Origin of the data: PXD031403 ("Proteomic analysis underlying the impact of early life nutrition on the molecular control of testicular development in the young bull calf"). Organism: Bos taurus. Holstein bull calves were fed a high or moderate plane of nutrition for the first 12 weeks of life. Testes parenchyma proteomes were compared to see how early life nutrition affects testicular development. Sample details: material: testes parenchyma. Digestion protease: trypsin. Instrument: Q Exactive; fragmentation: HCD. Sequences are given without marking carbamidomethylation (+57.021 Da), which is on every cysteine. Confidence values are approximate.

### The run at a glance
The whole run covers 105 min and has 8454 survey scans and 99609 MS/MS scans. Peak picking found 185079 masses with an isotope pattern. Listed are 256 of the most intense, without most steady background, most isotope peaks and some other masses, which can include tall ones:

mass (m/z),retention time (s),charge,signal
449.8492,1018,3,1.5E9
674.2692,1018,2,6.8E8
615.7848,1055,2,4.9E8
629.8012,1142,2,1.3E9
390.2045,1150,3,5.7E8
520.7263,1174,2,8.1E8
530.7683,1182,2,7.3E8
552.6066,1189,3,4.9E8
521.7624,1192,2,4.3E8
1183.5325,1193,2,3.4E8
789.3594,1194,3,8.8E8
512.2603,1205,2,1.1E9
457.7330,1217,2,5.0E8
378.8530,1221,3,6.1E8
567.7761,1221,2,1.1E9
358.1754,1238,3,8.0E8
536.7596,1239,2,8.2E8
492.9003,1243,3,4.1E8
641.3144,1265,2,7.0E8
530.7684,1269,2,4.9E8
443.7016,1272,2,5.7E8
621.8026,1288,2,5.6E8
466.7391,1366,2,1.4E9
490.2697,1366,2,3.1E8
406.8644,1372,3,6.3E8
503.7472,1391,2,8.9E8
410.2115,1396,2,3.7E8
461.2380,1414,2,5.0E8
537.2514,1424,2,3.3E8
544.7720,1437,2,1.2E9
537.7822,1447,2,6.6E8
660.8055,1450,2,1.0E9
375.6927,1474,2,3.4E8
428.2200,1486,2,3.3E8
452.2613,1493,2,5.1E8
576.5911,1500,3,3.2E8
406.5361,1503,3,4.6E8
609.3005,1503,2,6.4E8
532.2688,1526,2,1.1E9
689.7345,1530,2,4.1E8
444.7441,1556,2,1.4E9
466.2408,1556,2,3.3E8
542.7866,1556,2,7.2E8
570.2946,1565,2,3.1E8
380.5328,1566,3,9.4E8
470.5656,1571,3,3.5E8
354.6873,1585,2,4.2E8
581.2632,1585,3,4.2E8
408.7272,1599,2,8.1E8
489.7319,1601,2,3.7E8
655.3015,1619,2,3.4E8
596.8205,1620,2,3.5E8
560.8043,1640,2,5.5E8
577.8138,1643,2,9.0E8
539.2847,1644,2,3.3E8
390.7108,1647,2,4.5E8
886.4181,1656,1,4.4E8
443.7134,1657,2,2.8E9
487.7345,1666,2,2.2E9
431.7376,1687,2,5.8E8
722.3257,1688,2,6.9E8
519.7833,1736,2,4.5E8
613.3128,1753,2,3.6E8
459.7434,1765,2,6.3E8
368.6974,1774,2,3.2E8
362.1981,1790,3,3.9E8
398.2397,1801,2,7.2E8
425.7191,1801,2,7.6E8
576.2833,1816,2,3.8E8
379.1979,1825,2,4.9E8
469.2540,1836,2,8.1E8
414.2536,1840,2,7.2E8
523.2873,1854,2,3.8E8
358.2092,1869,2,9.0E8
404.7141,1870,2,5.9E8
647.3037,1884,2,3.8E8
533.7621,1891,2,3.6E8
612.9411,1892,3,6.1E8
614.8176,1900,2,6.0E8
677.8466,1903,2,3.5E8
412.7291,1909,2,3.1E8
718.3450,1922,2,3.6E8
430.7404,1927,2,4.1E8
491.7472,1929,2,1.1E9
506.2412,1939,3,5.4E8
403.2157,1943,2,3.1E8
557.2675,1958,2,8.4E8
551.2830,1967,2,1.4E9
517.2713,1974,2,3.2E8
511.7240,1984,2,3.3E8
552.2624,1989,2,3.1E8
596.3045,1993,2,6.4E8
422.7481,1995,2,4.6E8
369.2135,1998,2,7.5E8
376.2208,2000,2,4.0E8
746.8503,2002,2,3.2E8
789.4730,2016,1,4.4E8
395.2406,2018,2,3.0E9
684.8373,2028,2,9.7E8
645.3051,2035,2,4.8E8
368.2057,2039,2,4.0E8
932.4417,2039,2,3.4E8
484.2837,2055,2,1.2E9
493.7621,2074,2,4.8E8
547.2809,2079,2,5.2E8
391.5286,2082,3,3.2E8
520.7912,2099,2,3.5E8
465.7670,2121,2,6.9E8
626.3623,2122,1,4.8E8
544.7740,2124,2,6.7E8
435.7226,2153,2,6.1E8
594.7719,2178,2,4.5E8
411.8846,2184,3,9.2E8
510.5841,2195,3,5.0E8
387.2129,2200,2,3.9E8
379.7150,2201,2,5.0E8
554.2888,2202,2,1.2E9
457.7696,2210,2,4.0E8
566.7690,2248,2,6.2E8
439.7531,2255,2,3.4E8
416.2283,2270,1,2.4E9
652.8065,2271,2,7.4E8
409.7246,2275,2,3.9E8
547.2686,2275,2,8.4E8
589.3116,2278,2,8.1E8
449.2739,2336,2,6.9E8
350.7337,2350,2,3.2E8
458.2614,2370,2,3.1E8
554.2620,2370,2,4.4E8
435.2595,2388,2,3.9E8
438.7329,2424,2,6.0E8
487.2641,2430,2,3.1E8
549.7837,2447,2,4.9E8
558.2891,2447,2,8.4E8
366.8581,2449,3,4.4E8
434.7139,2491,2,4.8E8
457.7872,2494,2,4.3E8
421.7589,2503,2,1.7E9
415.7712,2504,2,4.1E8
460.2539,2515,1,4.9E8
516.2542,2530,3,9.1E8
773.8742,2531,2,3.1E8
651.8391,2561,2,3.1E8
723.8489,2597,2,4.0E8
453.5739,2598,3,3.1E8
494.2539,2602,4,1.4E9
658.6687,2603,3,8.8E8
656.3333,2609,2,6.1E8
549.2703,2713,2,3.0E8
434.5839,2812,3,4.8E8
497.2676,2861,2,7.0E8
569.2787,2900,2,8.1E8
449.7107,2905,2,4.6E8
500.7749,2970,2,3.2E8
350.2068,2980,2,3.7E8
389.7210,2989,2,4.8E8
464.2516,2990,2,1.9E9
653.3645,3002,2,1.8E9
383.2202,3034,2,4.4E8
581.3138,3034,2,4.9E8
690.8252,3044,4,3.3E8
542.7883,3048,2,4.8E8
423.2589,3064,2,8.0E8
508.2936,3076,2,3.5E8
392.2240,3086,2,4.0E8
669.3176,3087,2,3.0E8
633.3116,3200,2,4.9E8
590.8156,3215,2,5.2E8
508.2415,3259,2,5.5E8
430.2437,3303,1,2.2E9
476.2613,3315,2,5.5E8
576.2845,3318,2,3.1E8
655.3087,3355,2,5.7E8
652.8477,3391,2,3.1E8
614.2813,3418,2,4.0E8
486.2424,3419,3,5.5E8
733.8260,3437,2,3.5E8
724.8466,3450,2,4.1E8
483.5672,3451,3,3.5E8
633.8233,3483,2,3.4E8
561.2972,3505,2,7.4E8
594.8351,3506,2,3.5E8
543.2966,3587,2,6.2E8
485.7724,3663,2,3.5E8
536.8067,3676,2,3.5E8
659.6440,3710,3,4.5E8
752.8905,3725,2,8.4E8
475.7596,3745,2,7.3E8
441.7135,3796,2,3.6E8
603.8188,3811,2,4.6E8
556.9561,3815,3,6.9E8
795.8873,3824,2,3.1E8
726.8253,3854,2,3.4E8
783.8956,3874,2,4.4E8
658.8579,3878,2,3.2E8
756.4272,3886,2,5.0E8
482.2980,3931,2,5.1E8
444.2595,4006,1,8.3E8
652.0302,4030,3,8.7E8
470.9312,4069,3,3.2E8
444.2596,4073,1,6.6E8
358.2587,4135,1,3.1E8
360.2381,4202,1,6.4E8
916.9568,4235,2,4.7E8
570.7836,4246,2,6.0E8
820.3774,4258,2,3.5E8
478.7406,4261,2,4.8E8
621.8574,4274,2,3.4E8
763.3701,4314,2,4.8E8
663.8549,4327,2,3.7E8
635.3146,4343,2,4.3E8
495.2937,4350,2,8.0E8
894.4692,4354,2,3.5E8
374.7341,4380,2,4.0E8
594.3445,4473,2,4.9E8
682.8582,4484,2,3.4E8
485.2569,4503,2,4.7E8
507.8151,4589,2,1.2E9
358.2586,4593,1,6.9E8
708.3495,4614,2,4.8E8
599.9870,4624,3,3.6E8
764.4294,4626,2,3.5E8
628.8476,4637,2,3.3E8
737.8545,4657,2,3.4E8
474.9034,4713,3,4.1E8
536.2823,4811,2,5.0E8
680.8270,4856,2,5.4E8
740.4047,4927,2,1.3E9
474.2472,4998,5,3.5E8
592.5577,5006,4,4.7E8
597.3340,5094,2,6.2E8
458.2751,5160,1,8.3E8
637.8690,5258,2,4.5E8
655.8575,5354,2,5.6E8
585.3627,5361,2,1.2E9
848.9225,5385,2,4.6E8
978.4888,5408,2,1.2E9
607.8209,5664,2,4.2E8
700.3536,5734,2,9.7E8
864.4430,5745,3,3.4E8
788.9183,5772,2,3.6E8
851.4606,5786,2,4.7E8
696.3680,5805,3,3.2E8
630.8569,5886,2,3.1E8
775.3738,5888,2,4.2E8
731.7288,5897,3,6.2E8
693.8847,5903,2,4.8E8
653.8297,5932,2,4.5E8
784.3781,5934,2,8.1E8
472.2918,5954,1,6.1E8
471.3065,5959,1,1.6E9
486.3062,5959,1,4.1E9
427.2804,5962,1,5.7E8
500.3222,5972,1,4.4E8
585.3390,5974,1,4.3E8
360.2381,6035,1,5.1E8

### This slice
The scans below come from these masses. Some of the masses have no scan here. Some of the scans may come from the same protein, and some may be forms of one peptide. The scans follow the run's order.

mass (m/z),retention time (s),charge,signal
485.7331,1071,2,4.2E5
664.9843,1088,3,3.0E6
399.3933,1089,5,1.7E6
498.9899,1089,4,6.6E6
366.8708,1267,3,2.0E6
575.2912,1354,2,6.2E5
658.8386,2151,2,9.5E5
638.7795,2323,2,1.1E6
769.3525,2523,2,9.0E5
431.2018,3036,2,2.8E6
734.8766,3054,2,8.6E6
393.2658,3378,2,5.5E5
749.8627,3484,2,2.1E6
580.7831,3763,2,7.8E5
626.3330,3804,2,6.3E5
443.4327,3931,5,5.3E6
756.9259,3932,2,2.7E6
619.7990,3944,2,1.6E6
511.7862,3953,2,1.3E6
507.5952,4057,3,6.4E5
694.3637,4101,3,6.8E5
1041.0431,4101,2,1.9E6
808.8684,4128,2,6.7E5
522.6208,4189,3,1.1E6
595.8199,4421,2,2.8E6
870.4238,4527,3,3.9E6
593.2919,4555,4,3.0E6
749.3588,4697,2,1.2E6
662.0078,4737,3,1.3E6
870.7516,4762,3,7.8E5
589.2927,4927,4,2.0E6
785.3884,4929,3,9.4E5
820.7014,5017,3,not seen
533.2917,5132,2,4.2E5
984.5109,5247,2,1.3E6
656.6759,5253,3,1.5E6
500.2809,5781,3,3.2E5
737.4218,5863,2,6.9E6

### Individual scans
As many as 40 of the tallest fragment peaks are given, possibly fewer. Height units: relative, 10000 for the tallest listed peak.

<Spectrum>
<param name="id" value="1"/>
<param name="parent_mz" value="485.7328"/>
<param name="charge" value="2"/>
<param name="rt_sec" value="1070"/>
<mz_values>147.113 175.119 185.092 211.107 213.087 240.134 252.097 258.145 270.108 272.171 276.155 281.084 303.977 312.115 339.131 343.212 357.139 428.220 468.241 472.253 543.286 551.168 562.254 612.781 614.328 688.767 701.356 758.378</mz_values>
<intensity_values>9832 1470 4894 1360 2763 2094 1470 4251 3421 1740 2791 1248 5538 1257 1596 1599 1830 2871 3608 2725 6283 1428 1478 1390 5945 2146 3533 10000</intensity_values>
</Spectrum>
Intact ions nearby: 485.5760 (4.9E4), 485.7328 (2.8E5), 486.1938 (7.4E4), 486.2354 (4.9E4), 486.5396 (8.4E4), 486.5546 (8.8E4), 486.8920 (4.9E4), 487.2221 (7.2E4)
Rank 1: DPGSAAEAPR
ID confidence: confident, 99%
Protein: SR-related CTD associated factor 4 (SCAF4, A0A3Q1MTL1)
Peak identities: 175.119 y1, 185.092 a2, 213.087 b2, 252.097 b3-H2O, 270.108 b3, 272.171 y2, 339.131 b4-H2O, 343.212 y3, 357.139 b4, 428.220 y9^2, 472.253 y4, 543.286 y5, 614.328 y6, 701.356 y7, 758.378 y8

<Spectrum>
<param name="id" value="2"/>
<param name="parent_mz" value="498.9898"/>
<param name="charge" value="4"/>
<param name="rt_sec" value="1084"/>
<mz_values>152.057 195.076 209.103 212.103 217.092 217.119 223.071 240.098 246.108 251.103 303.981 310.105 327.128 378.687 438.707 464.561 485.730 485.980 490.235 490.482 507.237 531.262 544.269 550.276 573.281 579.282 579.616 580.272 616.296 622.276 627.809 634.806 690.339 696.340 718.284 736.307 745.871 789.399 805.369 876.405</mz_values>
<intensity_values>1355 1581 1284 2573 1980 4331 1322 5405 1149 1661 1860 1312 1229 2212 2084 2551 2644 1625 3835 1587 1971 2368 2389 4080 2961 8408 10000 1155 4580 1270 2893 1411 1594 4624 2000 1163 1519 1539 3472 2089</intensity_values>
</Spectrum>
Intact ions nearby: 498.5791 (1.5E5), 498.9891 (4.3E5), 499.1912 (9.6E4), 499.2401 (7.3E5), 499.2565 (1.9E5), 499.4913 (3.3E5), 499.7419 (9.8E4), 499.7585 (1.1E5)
Rank 1: EQSGTVHLQHADEEREK
ID confidence: confident, 99%
Protein: Nuclear pore glycoprotein p62 (NUP62, A0A3Q1M9H9)
Peak identities: 209.103 int. HA, 240.098 b2-H2O, 246.108 int. SGT, 327.128 b3-H2O, 438.707 y7^2, 464.561 y11^3, 507.237 y8^2, 531.262 y13^3, 544.269 y4-NH3, 550.276 y14^3, 579.282 y15^3, 579.616 y15^3 M+1, 627.809 y10^2, 690.339 y5, 696.340 y11^2, 745.871 y12^2, 805.369 y6, 876.405 y7

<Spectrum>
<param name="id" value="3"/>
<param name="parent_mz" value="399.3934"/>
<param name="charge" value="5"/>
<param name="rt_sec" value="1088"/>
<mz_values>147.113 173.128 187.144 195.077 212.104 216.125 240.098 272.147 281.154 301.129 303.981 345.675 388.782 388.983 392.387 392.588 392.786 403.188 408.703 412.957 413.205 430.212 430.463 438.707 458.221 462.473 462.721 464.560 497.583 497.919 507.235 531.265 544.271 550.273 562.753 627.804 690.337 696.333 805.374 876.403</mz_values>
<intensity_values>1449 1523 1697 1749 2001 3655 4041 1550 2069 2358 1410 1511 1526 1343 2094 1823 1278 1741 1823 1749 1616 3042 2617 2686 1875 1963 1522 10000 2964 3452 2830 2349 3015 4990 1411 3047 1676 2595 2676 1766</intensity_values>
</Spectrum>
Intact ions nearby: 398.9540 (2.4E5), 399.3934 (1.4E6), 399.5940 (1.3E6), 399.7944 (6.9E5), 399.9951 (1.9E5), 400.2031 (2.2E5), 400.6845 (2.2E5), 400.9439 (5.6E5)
The same neutral mass as scan 2, in a different charge state and at about the same time. Recurring here: that scan's y7, y7^2, y8^2, y10^2, y11^2, y11^3, y13^3 and y14^3.
Rank 1: EQSGTVHLQHADEEREK
ID confidence: confident, 99%
Protein: Nuclear pore glycoprotein p62 (NUP62, A0A3Q1M9H9)
Peak identities: 147.113 y1, 240.098 b2-H2O, 272.147 y4-H2O^2, 281.154 y4^2, 345.675 y5^2, 403.188 y6^2, 438.707 y7^2, 464.560 y11^3, 497.583 y12^3, 497.919 y12^3 M+1, 507.235 y8^2, 531.265 y13^3, 544.271 y4-NH3, 550.273 y14^3, 562.753 y9-NH3^2, 627.804 y10^2, 690.337 y5, 696.333 y11^2, 805.374 y6, 876.403 y7

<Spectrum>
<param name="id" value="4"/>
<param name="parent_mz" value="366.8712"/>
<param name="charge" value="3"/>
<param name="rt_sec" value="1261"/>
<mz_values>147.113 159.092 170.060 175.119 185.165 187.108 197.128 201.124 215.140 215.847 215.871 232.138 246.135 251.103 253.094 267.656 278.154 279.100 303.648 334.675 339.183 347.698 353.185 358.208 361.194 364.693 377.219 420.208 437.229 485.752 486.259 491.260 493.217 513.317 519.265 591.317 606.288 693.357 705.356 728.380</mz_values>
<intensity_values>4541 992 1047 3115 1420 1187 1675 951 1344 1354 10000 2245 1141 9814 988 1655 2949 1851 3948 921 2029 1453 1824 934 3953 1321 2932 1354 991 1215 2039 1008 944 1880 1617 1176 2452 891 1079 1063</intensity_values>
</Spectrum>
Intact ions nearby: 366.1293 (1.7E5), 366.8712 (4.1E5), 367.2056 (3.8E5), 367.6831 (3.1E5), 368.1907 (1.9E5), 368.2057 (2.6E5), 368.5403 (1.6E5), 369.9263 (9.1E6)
Rank 1: KIEHDVVMK
ID confidence: confident, 99%
Protein: Methylthioribose-1-phosphate isomerase (MRI1, A0AAA9TM77)
Peak identities: 147.113 y1, 246.135 b4-NH3^2, 278.154 y2, 303.648 b5-NH3^2, 353.185 b6-NH3^2, 361.194 p-NH3^3, 364.693 y6^2, 377.219 y3, 420.208 y7-H2O^2, 485.752 y8^2, 491.260 b4-NH3, 591.317 y5, 606.288 b5-NH3, 705.356 b6-NH3, 728.380 y6

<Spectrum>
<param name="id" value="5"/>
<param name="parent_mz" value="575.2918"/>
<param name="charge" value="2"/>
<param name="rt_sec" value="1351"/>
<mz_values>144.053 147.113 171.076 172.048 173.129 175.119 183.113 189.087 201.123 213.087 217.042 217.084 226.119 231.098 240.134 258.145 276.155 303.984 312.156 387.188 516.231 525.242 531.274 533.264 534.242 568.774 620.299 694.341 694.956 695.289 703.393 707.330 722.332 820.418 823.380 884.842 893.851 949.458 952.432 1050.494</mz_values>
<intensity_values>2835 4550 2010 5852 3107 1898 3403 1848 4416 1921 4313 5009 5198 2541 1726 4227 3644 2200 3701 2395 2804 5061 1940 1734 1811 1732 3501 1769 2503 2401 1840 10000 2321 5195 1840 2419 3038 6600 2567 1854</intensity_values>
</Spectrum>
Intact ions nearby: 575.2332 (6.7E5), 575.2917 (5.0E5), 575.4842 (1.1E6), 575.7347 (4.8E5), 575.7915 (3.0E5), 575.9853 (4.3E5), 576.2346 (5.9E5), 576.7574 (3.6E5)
Rank 1: VTELSSETQR
ID confidence: confident, 99%
Protein: Piwi like RNA-mediated silencing 4 (PIWIL4, A0AAA9SK90)
Peak identities: 173.129 a2, 175.119 y1, 183.113 b2-H2O, 201.123 b2, 312.156 b3-H2O, 533.264 y4, 620.299 y5, 707.330 y6, 820.418 y7, 949.458 y8, 1050.494 y9

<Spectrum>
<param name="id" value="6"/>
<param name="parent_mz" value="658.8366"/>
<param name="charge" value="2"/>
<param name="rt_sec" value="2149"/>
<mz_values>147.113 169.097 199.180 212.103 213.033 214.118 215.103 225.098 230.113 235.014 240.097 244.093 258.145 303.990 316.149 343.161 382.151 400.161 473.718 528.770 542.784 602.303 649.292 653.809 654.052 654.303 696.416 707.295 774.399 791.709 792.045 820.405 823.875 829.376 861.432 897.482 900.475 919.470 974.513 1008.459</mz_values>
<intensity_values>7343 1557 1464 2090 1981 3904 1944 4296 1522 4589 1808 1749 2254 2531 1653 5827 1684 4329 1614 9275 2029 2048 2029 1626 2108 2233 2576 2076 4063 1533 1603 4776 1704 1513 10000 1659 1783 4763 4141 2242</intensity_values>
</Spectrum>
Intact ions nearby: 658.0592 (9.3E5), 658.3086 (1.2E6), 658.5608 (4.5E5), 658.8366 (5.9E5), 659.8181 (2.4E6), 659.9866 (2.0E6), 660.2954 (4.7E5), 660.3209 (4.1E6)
Rank 1: VDQLSGEQEALK
ID confidence: probable, 90%
Protein: C-Jun-amino-terminal kinase-interacting protein 3 (MAPK8IP3, M5FKI5)
Peak identities: 147.113 y1, 215.103 b2, 258.145 int. LSG, 343.161 b3, 542.784 y10-H2O^2, 774.399 y7, 861.432 y8, 974.513 y9

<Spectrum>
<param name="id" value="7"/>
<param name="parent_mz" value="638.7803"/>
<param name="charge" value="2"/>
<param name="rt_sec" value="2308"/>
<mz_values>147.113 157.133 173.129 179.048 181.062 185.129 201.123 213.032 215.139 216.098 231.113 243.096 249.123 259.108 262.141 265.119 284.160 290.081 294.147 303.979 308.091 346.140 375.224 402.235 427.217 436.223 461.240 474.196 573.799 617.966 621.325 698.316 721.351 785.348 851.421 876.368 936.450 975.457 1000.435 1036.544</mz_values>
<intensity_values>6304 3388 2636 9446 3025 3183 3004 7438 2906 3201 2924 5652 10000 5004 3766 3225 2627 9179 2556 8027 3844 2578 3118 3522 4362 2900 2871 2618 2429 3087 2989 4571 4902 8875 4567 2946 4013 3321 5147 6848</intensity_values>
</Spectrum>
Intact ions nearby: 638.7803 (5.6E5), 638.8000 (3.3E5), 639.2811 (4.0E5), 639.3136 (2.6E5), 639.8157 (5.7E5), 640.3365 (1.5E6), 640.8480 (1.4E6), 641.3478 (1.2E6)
Rank 1: EFSQSFDAAM[Oxidation]K
ID confidence: confident, 99%
Protein: Ubiquitin carboxyl-terminal hydrolase isozyme L5 (UCHL5, Q9XSJ0)
Peak identities: 147.113 y1, 249.123 a2, 259.108 b2-H2O, 294.147 y2, 346.140 b3-H2O, 436.223 y4, 474.196 b4-H2O, 698.316 y6, 721.351 y7-CH4SO, 785.348 y7, 1000.435 y9

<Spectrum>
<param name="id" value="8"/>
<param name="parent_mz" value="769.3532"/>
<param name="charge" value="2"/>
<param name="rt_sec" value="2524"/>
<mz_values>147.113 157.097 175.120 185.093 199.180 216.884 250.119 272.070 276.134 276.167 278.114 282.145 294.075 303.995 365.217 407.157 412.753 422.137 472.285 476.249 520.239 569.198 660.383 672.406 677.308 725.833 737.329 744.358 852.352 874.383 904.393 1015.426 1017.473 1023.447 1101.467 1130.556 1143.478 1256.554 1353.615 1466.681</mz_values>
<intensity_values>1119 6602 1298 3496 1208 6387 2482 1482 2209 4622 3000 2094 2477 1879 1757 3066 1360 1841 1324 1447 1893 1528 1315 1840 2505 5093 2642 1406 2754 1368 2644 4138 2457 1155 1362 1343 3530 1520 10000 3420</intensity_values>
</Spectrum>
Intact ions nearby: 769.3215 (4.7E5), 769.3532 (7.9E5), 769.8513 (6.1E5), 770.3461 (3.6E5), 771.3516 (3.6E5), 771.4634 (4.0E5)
Rank 1: SPPLQYDSCVDTR
ID confidence: confident, 99%
Protein: Zinc finger CCCH-type containing, antiviral 1 (ZC3HAV1, E1BCF8)
Peak identities: 157.097 a2, 175.120 y1, 185.093 b2, 276.167 y2, 282.145 b3, 407.157 int. QYD, 520.239 int. LQYD, 677.308 y11^2, 725.833 y12^2, 737.329 y6, 852.352 y7, 1015.426 y8, 1143.478 y9, 1256.554 y10, 1353.615 y11

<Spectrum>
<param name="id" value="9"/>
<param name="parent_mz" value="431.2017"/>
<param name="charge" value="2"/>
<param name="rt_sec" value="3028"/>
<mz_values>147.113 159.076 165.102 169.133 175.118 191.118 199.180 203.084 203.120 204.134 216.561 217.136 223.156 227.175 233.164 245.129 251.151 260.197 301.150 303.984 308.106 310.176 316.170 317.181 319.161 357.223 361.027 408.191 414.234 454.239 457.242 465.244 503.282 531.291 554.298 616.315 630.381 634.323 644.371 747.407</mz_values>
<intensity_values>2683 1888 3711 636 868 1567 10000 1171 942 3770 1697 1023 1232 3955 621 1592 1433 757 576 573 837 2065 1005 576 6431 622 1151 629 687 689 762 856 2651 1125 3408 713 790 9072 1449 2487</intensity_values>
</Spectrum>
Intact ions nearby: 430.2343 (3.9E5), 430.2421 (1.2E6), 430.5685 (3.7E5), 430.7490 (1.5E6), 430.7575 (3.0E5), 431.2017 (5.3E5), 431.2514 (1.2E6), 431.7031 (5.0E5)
Rank 1: unassigned

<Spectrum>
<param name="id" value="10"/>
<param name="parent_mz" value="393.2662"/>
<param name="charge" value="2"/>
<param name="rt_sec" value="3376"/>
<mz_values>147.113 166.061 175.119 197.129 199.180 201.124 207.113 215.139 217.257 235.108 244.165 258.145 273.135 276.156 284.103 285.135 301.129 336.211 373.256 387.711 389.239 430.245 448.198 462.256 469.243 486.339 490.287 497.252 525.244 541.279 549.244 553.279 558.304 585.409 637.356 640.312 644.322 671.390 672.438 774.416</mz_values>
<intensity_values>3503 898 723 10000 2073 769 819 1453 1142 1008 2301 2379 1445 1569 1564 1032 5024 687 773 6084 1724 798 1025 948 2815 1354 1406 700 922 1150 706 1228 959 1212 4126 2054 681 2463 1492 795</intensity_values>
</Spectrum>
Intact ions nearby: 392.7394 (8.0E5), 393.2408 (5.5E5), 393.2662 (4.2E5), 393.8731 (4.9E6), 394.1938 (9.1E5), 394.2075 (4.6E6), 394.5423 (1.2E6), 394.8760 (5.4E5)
Rank 1: LSVIVVR
ID confidence: probable, 90%
Protein: Piwi like RNA-mediated silencing 4 (PIWIL4, A0AAA9SK90)
Peak identities: 175.119 y1, 201.124 b2, 373.256 y3, 486.339 y4, 585.409 y5, 672.438 y6
Likely also present: EIYHFTLEK, 3+, precursor 393.87. Ions: 147.113 y1, 276.156 y2, 389.239 y3, 490.287 y4, 637.356 y5, 774.416 y6

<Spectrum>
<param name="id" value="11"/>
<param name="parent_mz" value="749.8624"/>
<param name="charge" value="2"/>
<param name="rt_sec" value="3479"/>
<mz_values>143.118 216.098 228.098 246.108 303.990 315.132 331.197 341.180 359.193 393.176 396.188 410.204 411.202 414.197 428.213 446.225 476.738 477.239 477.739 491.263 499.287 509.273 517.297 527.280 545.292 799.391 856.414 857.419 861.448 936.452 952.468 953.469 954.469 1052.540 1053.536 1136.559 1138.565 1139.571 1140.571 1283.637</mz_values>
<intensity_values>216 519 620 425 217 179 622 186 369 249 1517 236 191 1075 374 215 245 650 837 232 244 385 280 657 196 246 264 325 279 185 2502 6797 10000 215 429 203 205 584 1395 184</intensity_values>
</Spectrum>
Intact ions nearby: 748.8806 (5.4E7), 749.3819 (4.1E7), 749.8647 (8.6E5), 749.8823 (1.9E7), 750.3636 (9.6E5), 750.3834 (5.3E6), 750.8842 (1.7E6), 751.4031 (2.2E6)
Rank 1: SQFTSSPIDQFNK
ID confidence: possible, 45%
Protein: Endoplasmic reticulum aminopeptidase 2 (ERAP2, A6QPT7), if the peptide is right
Peak identities: 216.098 b2, 861.448 y7, 1136.559 y10, 1283.637 y11

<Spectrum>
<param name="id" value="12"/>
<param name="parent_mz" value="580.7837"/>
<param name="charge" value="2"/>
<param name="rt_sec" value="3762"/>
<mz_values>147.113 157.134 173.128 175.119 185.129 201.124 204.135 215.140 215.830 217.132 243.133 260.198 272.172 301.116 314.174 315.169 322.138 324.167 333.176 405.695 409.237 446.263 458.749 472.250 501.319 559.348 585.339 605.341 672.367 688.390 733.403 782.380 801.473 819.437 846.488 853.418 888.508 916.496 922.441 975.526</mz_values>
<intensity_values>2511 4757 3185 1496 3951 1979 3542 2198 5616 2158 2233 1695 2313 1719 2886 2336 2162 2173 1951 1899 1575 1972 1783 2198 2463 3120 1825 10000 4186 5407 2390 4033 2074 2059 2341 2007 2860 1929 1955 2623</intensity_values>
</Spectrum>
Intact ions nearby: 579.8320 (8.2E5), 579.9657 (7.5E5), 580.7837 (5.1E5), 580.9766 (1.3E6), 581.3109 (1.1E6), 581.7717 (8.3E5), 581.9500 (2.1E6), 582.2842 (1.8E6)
Rank 1: EDPFSIAEPR
ID confidence: confident, 99%
Protein: Zinc finger protein 281 (ZNF281, A0AAA9SNV6)
Peak identities: 175.119 y1, 272.172 y2, 458.749 y8^2, 472.250 y4, 585.339 y5, 672.367 y6, 819.437 y7, 916.496 y8
Likely also present: VSHVSTGGGASLELLEGK, 3+, precursor 580.98. Ions: 147.113 y1, 204.135 y2, 324.167 b3, 333.176 y3, 446.263 y4, 559.348 y5, 688.390 y6, 782.380 b9, 801.473 y7, 853.418 b10, 888.508 y8

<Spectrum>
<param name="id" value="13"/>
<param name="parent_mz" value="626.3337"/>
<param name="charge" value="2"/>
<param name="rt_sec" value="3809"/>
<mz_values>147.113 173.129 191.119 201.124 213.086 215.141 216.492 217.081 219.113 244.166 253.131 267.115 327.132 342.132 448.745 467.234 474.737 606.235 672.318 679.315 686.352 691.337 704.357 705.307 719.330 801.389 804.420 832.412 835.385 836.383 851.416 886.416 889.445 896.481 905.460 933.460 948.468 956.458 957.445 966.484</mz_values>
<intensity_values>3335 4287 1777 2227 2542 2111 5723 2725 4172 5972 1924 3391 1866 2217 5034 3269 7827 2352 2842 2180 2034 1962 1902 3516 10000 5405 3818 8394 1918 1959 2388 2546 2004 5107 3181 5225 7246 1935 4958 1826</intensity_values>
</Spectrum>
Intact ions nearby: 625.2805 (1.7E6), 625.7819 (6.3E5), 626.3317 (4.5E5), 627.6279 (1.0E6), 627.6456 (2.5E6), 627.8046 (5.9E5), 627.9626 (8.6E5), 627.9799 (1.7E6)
Rank 1: not identified

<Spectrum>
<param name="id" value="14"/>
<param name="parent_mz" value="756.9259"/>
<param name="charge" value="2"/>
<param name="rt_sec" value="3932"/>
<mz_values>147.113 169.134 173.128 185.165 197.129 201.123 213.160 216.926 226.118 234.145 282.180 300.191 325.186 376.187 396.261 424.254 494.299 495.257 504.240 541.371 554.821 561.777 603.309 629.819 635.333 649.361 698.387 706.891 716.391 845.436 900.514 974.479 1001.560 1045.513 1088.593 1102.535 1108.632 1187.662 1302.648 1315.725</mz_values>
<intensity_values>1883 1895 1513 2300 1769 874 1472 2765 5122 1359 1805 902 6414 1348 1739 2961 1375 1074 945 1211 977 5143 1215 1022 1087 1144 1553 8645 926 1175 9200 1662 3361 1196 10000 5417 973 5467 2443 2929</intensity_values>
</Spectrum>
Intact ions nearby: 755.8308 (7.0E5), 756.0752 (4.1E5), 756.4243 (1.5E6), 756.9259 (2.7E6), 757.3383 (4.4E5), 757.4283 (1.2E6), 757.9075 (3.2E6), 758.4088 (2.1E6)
Rank 1: VPQVSTPTLVEVSR via the M+1 peak
ID confidence: probable, 90%
Protein: Albumin (ALB, P02769)
Peak identities: 169.134 a2, 197.129 b2, 226.118 int. PQ, 325.186 b3, 396.261 a4, 424.254 b4, 649.361 y12-H2O^2, 706.891 y13^2, 900.514 y8, 1001.560 y9, 1088.593 y10, 1187.662 y11, 1315.725 y12
Likely also present: LVSIGAEEIVDGNAK, 2+, precursor 757.91. Ions: 147.113 y1, 213.160 b2, 300.191 b3, 504.240 y5, 603.309 y6, 716.391 y7, 845.436 y8, 974.479 y9, 1045.513 y10, 1102.535 y11, 1302.648 y13

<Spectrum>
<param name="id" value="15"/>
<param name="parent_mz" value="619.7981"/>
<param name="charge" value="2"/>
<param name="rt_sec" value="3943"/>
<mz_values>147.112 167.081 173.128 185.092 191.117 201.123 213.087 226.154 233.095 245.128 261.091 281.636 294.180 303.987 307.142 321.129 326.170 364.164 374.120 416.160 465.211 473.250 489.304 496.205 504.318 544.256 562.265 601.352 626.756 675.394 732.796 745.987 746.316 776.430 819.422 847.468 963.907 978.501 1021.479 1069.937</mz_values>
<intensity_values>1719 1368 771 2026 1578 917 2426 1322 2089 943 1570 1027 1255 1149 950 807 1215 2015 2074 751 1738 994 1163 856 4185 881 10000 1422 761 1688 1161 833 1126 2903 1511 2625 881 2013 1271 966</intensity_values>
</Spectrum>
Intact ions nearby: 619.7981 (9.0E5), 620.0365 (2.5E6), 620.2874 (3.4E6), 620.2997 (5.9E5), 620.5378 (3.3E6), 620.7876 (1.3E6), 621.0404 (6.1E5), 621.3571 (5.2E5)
Rank 1: EMMATWTLQK
ID confidence: confident, 99%
Protein: Endoplasmic reticulum aminopeptidase 2 (ERAP2, A6QPT7)
Peak identities: 147.112 y1, 233.095 a2, 261.091 b2, 374.120 b3-H2O, 489.304 y4, 776.430 y6, 847.468 y7, 978.501 y8

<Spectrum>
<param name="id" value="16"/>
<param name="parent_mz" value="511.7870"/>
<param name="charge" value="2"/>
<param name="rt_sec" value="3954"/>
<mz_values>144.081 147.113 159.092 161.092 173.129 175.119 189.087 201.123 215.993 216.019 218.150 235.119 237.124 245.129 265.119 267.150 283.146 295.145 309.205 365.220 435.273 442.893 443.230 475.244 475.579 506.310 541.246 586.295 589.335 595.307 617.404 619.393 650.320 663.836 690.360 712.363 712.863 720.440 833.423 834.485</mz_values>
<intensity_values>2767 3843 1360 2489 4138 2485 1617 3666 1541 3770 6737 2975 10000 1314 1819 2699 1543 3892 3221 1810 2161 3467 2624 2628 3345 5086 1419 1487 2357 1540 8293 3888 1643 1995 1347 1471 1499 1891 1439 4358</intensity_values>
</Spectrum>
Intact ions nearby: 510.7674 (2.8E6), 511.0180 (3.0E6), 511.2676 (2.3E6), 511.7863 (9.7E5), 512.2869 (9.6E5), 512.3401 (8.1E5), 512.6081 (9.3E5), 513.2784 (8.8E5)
Rank 1: TSNTLAFLR
ID confidence: confident, 99%
Protein: Endoplasmic reticulum aminopeptidase 2 (ERAP2, A6QPT7)
Peak identities: 161.092 a2, 175.119 y1, 189.087 b2, 435.273 y3, 506.310 y4, 619.393 y5, 720.440 y6, 834.485 y7

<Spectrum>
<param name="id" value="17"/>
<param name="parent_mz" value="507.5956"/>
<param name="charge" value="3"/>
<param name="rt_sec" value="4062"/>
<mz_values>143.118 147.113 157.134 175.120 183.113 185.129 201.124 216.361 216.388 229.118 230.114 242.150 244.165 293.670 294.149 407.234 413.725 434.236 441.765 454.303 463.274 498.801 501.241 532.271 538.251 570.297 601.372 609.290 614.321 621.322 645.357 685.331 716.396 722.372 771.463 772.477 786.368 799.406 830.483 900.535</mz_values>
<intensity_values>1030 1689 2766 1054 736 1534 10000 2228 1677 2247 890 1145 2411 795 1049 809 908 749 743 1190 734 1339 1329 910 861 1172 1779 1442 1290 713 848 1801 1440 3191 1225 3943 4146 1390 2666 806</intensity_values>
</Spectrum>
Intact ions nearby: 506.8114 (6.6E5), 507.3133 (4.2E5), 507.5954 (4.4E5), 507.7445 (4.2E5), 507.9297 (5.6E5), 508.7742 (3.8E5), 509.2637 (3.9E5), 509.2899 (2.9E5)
Rank 1: TGRADIANLADEFK
ID confidence: probable, 90%
Protein: Aconitate hydratase, mitochondrial (ACO2, P20004)
Peak identities: 147.113 y1, 501.241 b5, 538.251 y4, 609.290 y5, 614.321 b6, 722.372 y6, 799.406 b8

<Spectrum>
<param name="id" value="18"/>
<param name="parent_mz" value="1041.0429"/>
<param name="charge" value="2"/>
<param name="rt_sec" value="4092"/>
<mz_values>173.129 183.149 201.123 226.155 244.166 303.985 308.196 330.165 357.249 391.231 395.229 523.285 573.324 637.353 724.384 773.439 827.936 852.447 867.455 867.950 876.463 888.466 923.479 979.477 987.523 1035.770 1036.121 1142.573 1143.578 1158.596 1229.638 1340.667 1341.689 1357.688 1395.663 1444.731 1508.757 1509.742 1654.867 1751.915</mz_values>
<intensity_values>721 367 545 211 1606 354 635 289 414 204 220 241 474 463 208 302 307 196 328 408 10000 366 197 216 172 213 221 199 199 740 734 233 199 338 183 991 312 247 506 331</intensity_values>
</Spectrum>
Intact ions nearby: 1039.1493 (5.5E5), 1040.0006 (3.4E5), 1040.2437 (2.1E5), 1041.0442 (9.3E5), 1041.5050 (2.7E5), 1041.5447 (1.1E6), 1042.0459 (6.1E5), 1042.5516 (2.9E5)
Rank 1: TVEPPISQAGNVDTVSELPK
ID confidence: confident, 99%
Protein: SR-related CTD associated factor 4 (SCAF4, A0A3Q1MTL1)
Peak identities: 173.129 a2, 201.123 b2, 226.155 y2-H2O, 244.166 y2, 308.196 int. PPI, 330.165 b3, 357.249 y3, 395.229 int. PPIS, 523.285 int. PPISQ, 573.324 y5, 637.353 b6, 724.384 b7, 773.439 y7, 827.936 y16^2, 852.447 b8, 867.455 y17-H2O^2, 867.950 y17-NH3^2, 876.463 y17^2, 888.466 y8, 923.479 b9, 987.523 y9, 1158.596 y11, 1229.638 y12, 1340.667 y13-NH3, 1357.688 y13, 1444.731 y14, 1508.757 b15, 1654.867 y16, 1751.915 y17

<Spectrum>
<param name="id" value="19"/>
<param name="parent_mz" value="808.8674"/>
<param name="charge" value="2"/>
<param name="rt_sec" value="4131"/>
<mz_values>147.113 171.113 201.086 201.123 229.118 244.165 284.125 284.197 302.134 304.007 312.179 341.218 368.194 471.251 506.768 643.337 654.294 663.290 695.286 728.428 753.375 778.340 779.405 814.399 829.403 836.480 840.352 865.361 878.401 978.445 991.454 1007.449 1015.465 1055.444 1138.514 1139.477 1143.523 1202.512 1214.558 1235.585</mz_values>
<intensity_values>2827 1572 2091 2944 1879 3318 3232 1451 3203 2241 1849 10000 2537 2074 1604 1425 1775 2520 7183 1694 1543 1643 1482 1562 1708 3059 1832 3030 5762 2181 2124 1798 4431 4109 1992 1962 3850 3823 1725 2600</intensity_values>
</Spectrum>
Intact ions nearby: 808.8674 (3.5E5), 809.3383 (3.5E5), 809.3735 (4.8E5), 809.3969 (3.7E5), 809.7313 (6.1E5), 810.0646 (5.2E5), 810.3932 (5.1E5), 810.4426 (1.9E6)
Rank 1: ATELFSQWM[Oxidation]ESSGK
ID confidence: probable, 90%
Protein: Endoplasmic reticulum aminopeptidase 2 (ERAP2, A6QPT7)
Peak identities: 147.113 y1, 284.125 b3-H2O, 302.134 b3, 840.352 y7, 1055.444 y9, 1138.514 y10-CH4SO, 1202.512 y10
Likely also present: EVAEAATVVAAAEAGAGEDASSQPPK, 3+, precursor 809.40. Ions: 229.118 b2, 244.165 y2, 341.218 y3, 643.337 y6, 829.403 y8, 1015.465 y10, 1143.523 y12, 1214.558 y13

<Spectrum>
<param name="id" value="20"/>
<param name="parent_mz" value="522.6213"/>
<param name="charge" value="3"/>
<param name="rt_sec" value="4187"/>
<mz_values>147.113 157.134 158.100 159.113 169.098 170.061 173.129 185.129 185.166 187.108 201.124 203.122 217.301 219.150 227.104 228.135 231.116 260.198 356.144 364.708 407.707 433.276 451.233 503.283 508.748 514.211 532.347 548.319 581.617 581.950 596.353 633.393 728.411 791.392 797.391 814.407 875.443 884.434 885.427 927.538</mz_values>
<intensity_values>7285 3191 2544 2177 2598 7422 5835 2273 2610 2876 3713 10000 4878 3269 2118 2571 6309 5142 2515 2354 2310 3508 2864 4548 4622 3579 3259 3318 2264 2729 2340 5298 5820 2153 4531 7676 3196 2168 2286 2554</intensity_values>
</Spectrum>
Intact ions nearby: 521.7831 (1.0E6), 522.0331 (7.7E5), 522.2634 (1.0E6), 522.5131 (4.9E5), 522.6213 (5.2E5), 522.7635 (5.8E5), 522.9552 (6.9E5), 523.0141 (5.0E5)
Rank 1: VQENPAAFIHAIQK
ID confidence: probable, 90%
Protein: Piwi like RNA-mediated silencing 4 (PIWIL4, A0AAA9SK90)
Peak identities: 147.113 y1, 228.135 b2, 548.319 y10^2, 596.353 y5, 927.538 y8

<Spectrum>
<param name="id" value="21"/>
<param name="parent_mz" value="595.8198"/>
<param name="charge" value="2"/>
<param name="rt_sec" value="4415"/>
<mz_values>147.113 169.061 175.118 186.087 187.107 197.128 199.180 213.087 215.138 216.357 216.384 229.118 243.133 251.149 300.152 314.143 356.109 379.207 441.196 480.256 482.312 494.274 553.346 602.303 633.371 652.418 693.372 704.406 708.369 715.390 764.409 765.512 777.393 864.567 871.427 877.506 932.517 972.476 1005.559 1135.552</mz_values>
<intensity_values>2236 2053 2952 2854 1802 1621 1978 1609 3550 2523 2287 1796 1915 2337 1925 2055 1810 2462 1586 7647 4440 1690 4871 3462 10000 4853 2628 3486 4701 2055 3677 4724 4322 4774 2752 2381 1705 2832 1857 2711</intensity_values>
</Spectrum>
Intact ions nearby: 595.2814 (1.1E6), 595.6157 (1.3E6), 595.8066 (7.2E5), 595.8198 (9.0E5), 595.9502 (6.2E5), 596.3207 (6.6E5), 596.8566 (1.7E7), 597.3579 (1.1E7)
Rank 1: GQQLAWNFVK
ID confidence: confident, 99%
Protein: Endoplasmic reticulum aminopeptidase 2 (ERAP2, A6QPT7)
Peak identities: 147.113 y1, 169.061 b2-NH3, 186.087 b2, 314.143 b3, 480.256 b5-H2O, 693.372 y5, 764.409 y6, 1005.559 y8

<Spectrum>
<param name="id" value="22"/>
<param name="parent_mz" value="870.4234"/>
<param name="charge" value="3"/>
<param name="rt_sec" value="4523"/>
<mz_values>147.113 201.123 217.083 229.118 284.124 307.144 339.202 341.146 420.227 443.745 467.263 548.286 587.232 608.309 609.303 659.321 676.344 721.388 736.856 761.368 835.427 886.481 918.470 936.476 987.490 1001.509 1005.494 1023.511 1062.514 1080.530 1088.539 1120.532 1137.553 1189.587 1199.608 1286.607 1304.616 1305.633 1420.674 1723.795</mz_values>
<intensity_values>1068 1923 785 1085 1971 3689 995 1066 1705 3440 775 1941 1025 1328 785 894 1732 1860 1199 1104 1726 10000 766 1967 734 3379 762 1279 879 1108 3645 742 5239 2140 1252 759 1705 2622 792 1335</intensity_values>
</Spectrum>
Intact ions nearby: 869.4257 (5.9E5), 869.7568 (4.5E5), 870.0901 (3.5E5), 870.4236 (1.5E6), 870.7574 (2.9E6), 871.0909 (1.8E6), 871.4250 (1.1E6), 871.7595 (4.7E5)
Rank 1: DIIEHLNTSGGPADTSDPLQQICK
ID confidence: confident, 99%
Protein: Nuclear pore glycoprotein p62 (NUP62, A0A3Q1M9H9)
Peak identities: 147.113 y1, 201.123 a2, 217.083 int. DT, 229.118 b2, 284.124 int. PAD, 307.144 y2, 339.202 int. PLQ, 341.146 int. GPAD, 420.227 y3, 443.745 y7^2, 467.263 int. PLQQ, 548.286 y4, 587.232 int. PADTSD, 608.309 b5, 659.321 y5-NH3, 676.344 y5, 721.388 b6, 736.856 y13^2, 761.368 b15^2, 835.427 b7, 886.481 y7, 918.470 b8-H2O, 936.476 b8, 1001.509 y8, 1005.494 b9-H2O, 1023.511 b9, 1062.514 b10-H2O, 1080.530 b10, 1088.539 y9, 1120.532 b11-NH3, 1137.553 b11, 1189.587 y10, 1286.607 y11-H2O, 1304.616 y11, 1305.633 b13, 1420.674 b14

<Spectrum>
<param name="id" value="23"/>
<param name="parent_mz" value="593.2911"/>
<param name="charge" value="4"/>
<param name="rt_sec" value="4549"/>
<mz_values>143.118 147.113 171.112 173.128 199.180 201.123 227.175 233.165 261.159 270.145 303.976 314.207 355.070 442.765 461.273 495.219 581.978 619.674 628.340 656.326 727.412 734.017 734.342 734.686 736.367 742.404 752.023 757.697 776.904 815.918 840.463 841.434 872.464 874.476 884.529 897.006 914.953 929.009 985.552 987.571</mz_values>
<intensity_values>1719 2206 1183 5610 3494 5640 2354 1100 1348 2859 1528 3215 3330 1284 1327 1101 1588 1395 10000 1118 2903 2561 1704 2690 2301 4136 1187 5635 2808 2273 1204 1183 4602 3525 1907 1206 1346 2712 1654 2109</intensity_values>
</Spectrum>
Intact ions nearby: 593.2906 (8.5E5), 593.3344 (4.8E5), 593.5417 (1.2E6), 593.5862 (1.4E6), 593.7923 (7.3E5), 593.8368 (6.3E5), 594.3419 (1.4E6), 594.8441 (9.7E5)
Rank 1: VAM[Oxidation]SHFEPNEYIRYDLLEK
ID confidence: probable, 90%
Protein: Aconitate hydratase, mitochondrial (ACO2, P20004)
Peak identities: 143.118 a2, 147.113 y1, 171.112 b2, 734.017 y17^3, 757.697 y18^3, 776.904 y12^2, 841.434 y13^2, 914.953 y14^2

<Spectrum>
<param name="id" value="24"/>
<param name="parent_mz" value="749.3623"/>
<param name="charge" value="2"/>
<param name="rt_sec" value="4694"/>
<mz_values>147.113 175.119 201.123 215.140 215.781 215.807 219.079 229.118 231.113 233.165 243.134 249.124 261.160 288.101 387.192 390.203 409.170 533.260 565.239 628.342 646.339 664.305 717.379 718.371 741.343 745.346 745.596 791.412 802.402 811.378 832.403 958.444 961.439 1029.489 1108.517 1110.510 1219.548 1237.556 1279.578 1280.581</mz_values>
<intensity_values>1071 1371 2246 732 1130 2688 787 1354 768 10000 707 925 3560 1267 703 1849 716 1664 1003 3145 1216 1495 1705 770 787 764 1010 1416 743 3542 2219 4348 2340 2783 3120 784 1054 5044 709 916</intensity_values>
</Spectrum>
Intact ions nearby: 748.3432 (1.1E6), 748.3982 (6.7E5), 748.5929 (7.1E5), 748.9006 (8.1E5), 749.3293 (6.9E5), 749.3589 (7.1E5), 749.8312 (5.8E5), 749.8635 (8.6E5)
Rank 1: FIEFEDALEQEK
ID confidence: confident, 99%
Protein: C-Jun-amino-terminal kinase-interacting protein 3 (MAPK8IP3, M5FKI5)
Peak identities: 147.113 y1, 215.140 int. IE-CO, 233.165 a2, 243.134 int. IE, 261.160 b2, 390.203 b3, 533.260 y4, 646.339 y5, 717.379 y6, 832.403 y7, 961.439 y8, 1108.517 y9, 1219.548 y10-H2O, 1237.556 y10

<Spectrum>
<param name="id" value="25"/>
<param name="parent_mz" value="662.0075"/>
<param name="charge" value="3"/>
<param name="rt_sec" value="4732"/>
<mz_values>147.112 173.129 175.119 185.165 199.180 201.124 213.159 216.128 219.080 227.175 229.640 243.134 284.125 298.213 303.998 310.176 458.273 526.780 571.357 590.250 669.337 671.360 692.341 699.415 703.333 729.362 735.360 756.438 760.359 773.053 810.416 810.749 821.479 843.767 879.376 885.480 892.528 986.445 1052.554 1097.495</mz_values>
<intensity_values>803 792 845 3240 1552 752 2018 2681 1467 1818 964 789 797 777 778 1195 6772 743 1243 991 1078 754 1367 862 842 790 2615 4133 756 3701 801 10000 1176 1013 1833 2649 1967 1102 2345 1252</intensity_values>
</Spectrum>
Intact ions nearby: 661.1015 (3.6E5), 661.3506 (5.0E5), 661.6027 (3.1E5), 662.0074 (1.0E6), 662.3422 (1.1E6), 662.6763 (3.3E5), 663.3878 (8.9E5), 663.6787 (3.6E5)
Rank 1: AM[Oxidation]IEEIGPELEGQIPVSR
ID confidence: confident, 99%
Protein: MHC class II DM alpha-chain (BoLA-DMA, Q30261)
Peak identities: 175.119 y1, 219.080 b2, 229.640 y4^2, 284.125 int. GPE, 458.273 y4, 571.357 y5, 590.250 b5, 699.415 y6, 703.333 b6, 756.438 y7, 760.359 b7, 885.480 y8, 986.445 b9

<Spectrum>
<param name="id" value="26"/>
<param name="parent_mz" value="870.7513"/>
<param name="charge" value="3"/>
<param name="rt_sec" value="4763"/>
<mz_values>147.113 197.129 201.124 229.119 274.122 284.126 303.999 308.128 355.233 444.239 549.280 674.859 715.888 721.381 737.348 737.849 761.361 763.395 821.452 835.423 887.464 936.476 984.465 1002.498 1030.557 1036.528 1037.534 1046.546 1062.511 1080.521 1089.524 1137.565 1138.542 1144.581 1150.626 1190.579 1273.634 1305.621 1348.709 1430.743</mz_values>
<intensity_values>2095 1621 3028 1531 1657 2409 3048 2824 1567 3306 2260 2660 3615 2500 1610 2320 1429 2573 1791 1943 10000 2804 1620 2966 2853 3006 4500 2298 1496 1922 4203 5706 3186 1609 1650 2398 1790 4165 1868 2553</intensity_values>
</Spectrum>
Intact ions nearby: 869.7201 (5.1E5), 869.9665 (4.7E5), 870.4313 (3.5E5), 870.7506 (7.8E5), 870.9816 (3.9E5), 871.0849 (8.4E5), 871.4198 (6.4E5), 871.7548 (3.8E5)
Relative to scan 22, the neutral mass is about 0.98 Da heavier. Recurring here: that scan's b6, b7, b8, b10, b11, b13, b15^2 and y1. Shifted by that mass, divided by the ion's charge: that scan's y4 to 549.280, y7 to 887.464, y7^2 to 444.239, y8 to 1002.498, y9 to 1089.524.
Rank 1: DIIEHLNTSGGPADTSDPLQQ[Deamidated]ICK
ID confidence: likely, 75%
Also possible: DIIEHLNTSGGPADTSDPLQ[Deamidated]QICK (unlikely, 20%)
Protein: Nuclear pore glycoprotein p62 (NUP62, A0A3Q1M9H9)
Peak identities under the best match: 147.113 y1, 201.124 a2, 229.119 b2, 274.122 int. IC, 284.126 int. PAD, 444.239 y7^2, 549.280 y4, 721.381 b6, 737.348 y13^2, 737.849 y13^2 M+1, 761.361 b15^2, 835.423 b7, 887.464 y7, 936.476 b8, 984.465 y8-H2O, 1002.498 y8, 1062.511 b10-H2O, 1080.521 b10, 1089.524 y9, 1137.565 b11, 1190.579 y10, 1305.621 b13

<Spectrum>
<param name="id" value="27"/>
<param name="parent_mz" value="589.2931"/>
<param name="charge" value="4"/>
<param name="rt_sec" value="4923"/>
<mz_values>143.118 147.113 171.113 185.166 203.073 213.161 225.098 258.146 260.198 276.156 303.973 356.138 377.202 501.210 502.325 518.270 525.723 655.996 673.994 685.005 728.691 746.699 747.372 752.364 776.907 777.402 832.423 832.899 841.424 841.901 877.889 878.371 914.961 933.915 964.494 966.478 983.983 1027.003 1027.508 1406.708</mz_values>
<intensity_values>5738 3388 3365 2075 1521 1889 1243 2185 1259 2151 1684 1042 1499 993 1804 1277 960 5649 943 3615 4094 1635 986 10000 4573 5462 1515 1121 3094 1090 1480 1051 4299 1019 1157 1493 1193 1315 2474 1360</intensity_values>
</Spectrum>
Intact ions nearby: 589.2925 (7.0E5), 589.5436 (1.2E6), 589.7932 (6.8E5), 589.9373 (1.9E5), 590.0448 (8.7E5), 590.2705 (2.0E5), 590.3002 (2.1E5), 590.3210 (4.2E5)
Compared with scan 23, this peptide measures about 15.99 Da lighter. Shared peaks include that scan's b2, y1, y12^2, y13^2 and y14^2. Shifted by that mass, divided by the ion's charge: that scan's y17^3 to 728.691, y18^3 to 752.364.
Rank 1: VAMSHFEPNEYIRYDLLEK
ID confidence: confident, 99%
Protein: Aconitate hydratase, mitochondrial (ACO2, P20004)
Peak identities: 143.118 a2, 147.113 y1, 171.113 b2, 225.098 int. SH, 258.146 y2-H2O, 276.156 y2, 356.138 int. MSH, 501.210 int. SHFE, 502.325 y4, 518.270 y12^3, 655.996 y15^3, 685.005 y16^3, 728.691 y17^3, 752.364 y18^3, 776.907 y12^2, 777.402 y12^2 M+1, 832.423 y13-H2O^2, 841.424 y13^2, 914.961 y14^2, 1027.003 y16^2, 1027.508 y16^2 M+1

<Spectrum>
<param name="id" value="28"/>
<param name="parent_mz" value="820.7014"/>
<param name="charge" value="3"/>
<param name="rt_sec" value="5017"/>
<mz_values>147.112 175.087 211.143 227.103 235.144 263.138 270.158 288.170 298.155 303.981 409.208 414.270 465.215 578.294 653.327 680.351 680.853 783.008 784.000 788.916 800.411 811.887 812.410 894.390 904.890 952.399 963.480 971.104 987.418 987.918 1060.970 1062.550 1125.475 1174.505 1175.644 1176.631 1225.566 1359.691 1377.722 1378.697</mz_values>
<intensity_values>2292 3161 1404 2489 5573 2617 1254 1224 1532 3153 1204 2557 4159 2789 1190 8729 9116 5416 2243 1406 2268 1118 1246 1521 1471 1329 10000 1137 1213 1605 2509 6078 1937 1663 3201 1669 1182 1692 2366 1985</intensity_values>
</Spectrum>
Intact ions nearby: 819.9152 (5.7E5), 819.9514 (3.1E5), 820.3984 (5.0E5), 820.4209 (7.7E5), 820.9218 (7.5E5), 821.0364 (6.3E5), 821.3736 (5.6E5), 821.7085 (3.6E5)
Rank 1: LPEFADWAHQHGDTSDIMFDK
ID confidence: probable, 90%
Protein: MHC class II DM alpha-chain (BoLA-DMA, Q30261)
Peak identities: 147.112 y1, 211.143 b2, 409.208 y3, 653.327 y5, 783.008 y20^3, 894.390 y15^2, 952.399 b17-NH3^2, 987.418 y17^2, 987.918 y17^2 M+1, 1060.970 y18^2, 1125.475 y19^2

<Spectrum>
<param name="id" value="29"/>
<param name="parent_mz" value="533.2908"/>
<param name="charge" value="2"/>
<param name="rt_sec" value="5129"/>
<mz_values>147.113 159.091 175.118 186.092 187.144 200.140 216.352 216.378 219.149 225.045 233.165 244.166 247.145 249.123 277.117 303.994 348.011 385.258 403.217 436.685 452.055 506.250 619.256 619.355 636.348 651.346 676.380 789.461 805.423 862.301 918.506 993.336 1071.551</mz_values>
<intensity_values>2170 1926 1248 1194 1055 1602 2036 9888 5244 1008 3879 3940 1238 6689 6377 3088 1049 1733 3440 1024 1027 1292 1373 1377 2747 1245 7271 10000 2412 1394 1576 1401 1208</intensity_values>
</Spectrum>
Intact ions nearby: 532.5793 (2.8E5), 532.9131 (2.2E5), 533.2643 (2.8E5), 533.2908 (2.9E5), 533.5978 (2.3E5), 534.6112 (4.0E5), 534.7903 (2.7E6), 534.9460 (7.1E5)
Rank 1: FELGSFPIR
ID confidence: confident, 99%
Protein: Endoplasmic reticulum aminopeptidase 2 (ERAP2, A6QPT7)
Peak identities: 175.118 y1, 249.123 a2, 277.117 b2, 385.258 y3, 619.355 y5, 676.380 y6, 789.461 y7, 918.506 y8

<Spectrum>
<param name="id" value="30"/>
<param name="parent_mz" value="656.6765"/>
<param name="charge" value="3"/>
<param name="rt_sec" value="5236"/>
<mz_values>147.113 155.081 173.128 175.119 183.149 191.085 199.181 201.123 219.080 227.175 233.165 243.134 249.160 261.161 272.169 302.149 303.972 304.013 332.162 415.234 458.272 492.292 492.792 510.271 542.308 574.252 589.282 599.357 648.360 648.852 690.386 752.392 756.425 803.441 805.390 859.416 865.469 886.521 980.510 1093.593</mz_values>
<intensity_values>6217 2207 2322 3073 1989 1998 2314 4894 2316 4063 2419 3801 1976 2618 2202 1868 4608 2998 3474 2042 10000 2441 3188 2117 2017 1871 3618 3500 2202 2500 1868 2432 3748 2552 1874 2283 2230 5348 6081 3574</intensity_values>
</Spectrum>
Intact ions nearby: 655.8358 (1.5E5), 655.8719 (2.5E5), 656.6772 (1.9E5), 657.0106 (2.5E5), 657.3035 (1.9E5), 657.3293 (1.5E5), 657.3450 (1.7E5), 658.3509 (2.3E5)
Compared with scan 25, the neutral mass is about 15.99 Da lighter. The peaks in common include scan 25's y1, y4 and y7. Shifted by that mass: that scan's b5 to 574.252.
Rank 1: AMIEEIGPELEGQIPVSR
ID confidence: possible, 60%
Protein: MHC class II DM alpha-chain (BoLA-DMA, Q30261), if the peptide is right
Peak identities: 175.119 y1, 458.272 y4, 574.252 b5, 756.425 y7

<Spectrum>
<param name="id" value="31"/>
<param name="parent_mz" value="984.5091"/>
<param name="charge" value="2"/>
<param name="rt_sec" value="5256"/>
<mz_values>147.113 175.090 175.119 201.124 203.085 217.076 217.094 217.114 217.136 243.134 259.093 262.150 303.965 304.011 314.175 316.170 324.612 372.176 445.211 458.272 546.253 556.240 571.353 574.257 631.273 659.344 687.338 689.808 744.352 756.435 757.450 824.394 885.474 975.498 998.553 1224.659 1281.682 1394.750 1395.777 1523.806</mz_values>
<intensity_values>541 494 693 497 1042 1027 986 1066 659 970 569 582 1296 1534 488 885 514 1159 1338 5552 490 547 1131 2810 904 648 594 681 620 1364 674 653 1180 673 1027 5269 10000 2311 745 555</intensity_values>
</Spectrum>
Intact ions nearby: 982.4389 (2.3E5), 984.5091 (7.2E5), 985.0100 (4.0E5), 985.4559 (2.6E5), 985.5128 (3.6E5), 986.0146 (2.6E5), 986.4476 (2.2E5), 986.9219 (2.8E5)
Against scan 25, this peptide measures about 16.00 Da lighter. Shared peaks include that scan's y1, y4, y5, y7 and y8. Moved by the same mass: scan 25's b2 to 203.085, b5 to 574.257, b6 to 687.338, b7 to 744.352.
Rank 1: AMIEEIGPELEGQIPVSR
ID confidence: confident, 99%
Protein: MHC class II DM alpha-chain (BoLA-DMA, Q30261)
Peak identities: 175.090 a2, 175.119 y1, 203.085 b2, 243.134 int. IE, 259.093 int. EE, 262.150 y2, 316.170 b3, 372.176 int. IEE, 445.211 b4, 458.272 y4, 556.240 b5-H2O, 571.353 y5, 574.257 b5, 659.344 a6, 687.338 b6, 744.352 b7, 756.435 y7, 885.474 y8, 975.498 p-H2O^2, 998.553 y9, 1224.659 y11, 1281.682 y12, 1394.750 y13, 1523.806 y14

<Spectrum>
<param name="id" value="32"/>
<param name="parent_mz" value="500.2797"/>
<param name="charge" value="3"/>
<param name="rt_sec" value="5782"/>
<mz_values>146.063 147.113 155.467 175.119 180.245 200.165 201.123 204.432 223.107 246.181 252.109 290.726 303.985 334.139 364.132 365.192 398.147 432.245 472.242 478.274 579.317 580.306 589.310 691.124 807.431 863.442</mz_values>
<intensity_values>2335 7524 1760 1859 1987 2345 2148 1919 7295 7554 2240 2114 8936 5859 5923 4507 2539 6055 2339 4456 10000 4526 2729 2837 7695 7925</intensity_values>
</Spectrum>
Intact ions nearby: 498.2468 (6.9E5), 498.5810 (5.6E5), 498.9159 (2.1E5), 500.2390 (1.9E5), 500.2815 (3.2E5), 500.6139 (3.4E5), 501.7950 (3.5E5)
Rank 1: LNHLLTDIFADVK
ID confidence: confident, 99%
Protein: MGC139004 protein (MGC139004, A7YWB9)
Peak identities: 147.113 y1, 246.181 y2, 252.109 int. NH, 334.139 int. FAD, 365.192 b3, 432.245 y4, 478.274 b4, 579.317 y5, 807.431 b7

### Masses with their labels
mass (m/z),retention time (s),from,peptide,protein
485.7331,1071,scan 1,DPGSAAEAPR,SCAF4
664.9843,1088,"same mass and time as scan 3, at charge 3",EQSGTVHLQHADEEREK,NUP62
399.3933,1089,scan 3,EQSGTVHLQHADEEREK,NUP62
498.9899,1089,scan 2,EQSGTVHLQHADEEREK,NUP62
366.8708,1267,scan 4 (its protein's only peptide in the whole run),KIEHDVVMK,MRI1 (rests on one peptide)
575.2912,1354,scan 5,VTELSSETQR,PIWIL4
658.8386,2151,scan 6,VDQLSGEQEALK,MAPK8IP3
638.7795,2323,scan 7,EFSQSFDAAM[Oxidation]K,UCHL5
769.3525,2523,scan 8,SPPLQYDSCVDTR,ZC3HAV1
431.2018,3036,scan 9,not assigned,-
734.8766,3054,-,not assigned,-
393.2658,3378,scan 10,LSVIVVR,PIWIL4
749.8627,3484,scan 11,SQFTSSPIDQFNK (only a guess),"ERAP2, if the peptide is right"
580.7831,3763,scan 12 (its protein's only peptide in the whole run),EDPFSIAEPR,ZNF281 (rests on one peptide)
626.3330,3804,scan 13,not assigned,-
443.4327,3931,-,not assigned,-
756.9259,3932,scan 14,VPQVSTPTLVEVSR via the M+1 peak,ALB
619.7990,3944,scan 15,EMMATWTLQK,ERAP2
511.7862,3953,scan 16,TSNTLAFLR,ERAP2
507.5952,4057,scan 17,TGRADIANLADEFK,ACO2
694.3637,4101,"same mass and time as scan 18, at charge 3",TVEPPISQAGNVDTVSELPK,SCAF4
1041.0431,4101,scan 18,TVEPPISQAGNVDTVSELPK,SCAF4
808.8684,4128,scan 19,ATELFSQWM[Oxidation]ESSGK,ERAP2
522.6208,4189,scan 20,VQENPAAFIHAIQK,PIWIL4
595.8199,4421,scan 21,GQQLAWNFVK,ERAP2
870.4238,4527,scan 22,DIIEHLNTSGGPADTSDPLQQICK,NUP62
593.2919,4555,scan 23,VAM[Oxidation]SHFEPNEYIRYDLLEK,ACO2
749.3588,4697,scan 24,FIEFEDALEQEK,MAPK8IP3
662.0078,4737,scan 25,AM[Oxidation]IEEIGPELEGQIPVSR,BoLA-DMA
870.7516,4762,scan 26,DIIEHLNTSGGPADTSDPLQQ[Deamidated]ICK (site uncertain),NUP62
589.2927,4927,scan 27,VAMSHFEPNEYIRYDLLEK,ACO2
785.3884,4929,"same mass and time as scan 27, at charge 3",VAMSHFEPNEYIRYDLLEK,ACO2
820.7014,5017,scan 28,LPEFADWAHQHGDTSDIMFDK,BoLA-DMA
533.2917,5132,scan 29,FELGSFPIR,ERAP2
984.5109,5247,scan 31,AMIEEIGPELEGQIPVSR,BoLA-DMA
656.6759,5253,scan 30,AMIEEIGPELEGQIPVSR (uncertain),"BoLA-DMA, if the peptide is right"
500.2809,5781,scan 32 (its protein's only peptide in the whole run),LNHLLTDIFADVK,MGC139004 protein (A7YWB9) (rests on one peptide)
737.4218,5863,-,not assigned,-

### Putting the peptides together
- Scans 1 and 18: 2 peptides of SR-related CTD associated factor 4 (SCAF4, A0A3Q1MTL1). These scans cover residues 1088-1107 and 1134-1143 of its 1143 residues.
- Scans 2, 3, 22 and 26: 2 peptides of Nuclear pore glycoprotein p62 (NUP62, A0A3Q1M9H9). These scans cover residues 414-430 and 451-474 of its 520 residues.
- Scans 5, 10 and 20: 3 peptides of Piwi like RNA-mediated silencing 4 (PIWIL4, A0AAA9SK90). These scans cover residues 214-223, 567-580 and 768-774 of its 894 residues.
- Scans 6 and 24: 2 peptides of C-Jun-amino-terminal kinase-interacting protein 3 (MAPK8IP3, M5FKI5). These scans cover residues 108-119 and 450-461 of its 1337 residues.
- Scans 15, 16, 19, 21 and 29: 5 peptides of Endoplasmic reticulum aminopeptidase 2 (ERAP2, A6QPT7). These scans cover residues 515-523, 530-539, 764-777, 862-871 and 881-889 of its 954 residues. Scan 11 may belong here too.
- Scans 17, 23 and 27: 2 peptides of Aconitate hydratase, mitochondrial (ACO2, P20004). These scans cover residues 32-50 and 310-323 of its 780 residues.
- Scans 25, 28 and 31: 2 peptides of MHC class II DM alpha-chain (BoLA-DMA, Q30261). These scans cover residues 82-102 and 107-124 of its 260 residues. Scan 30 may belong here too.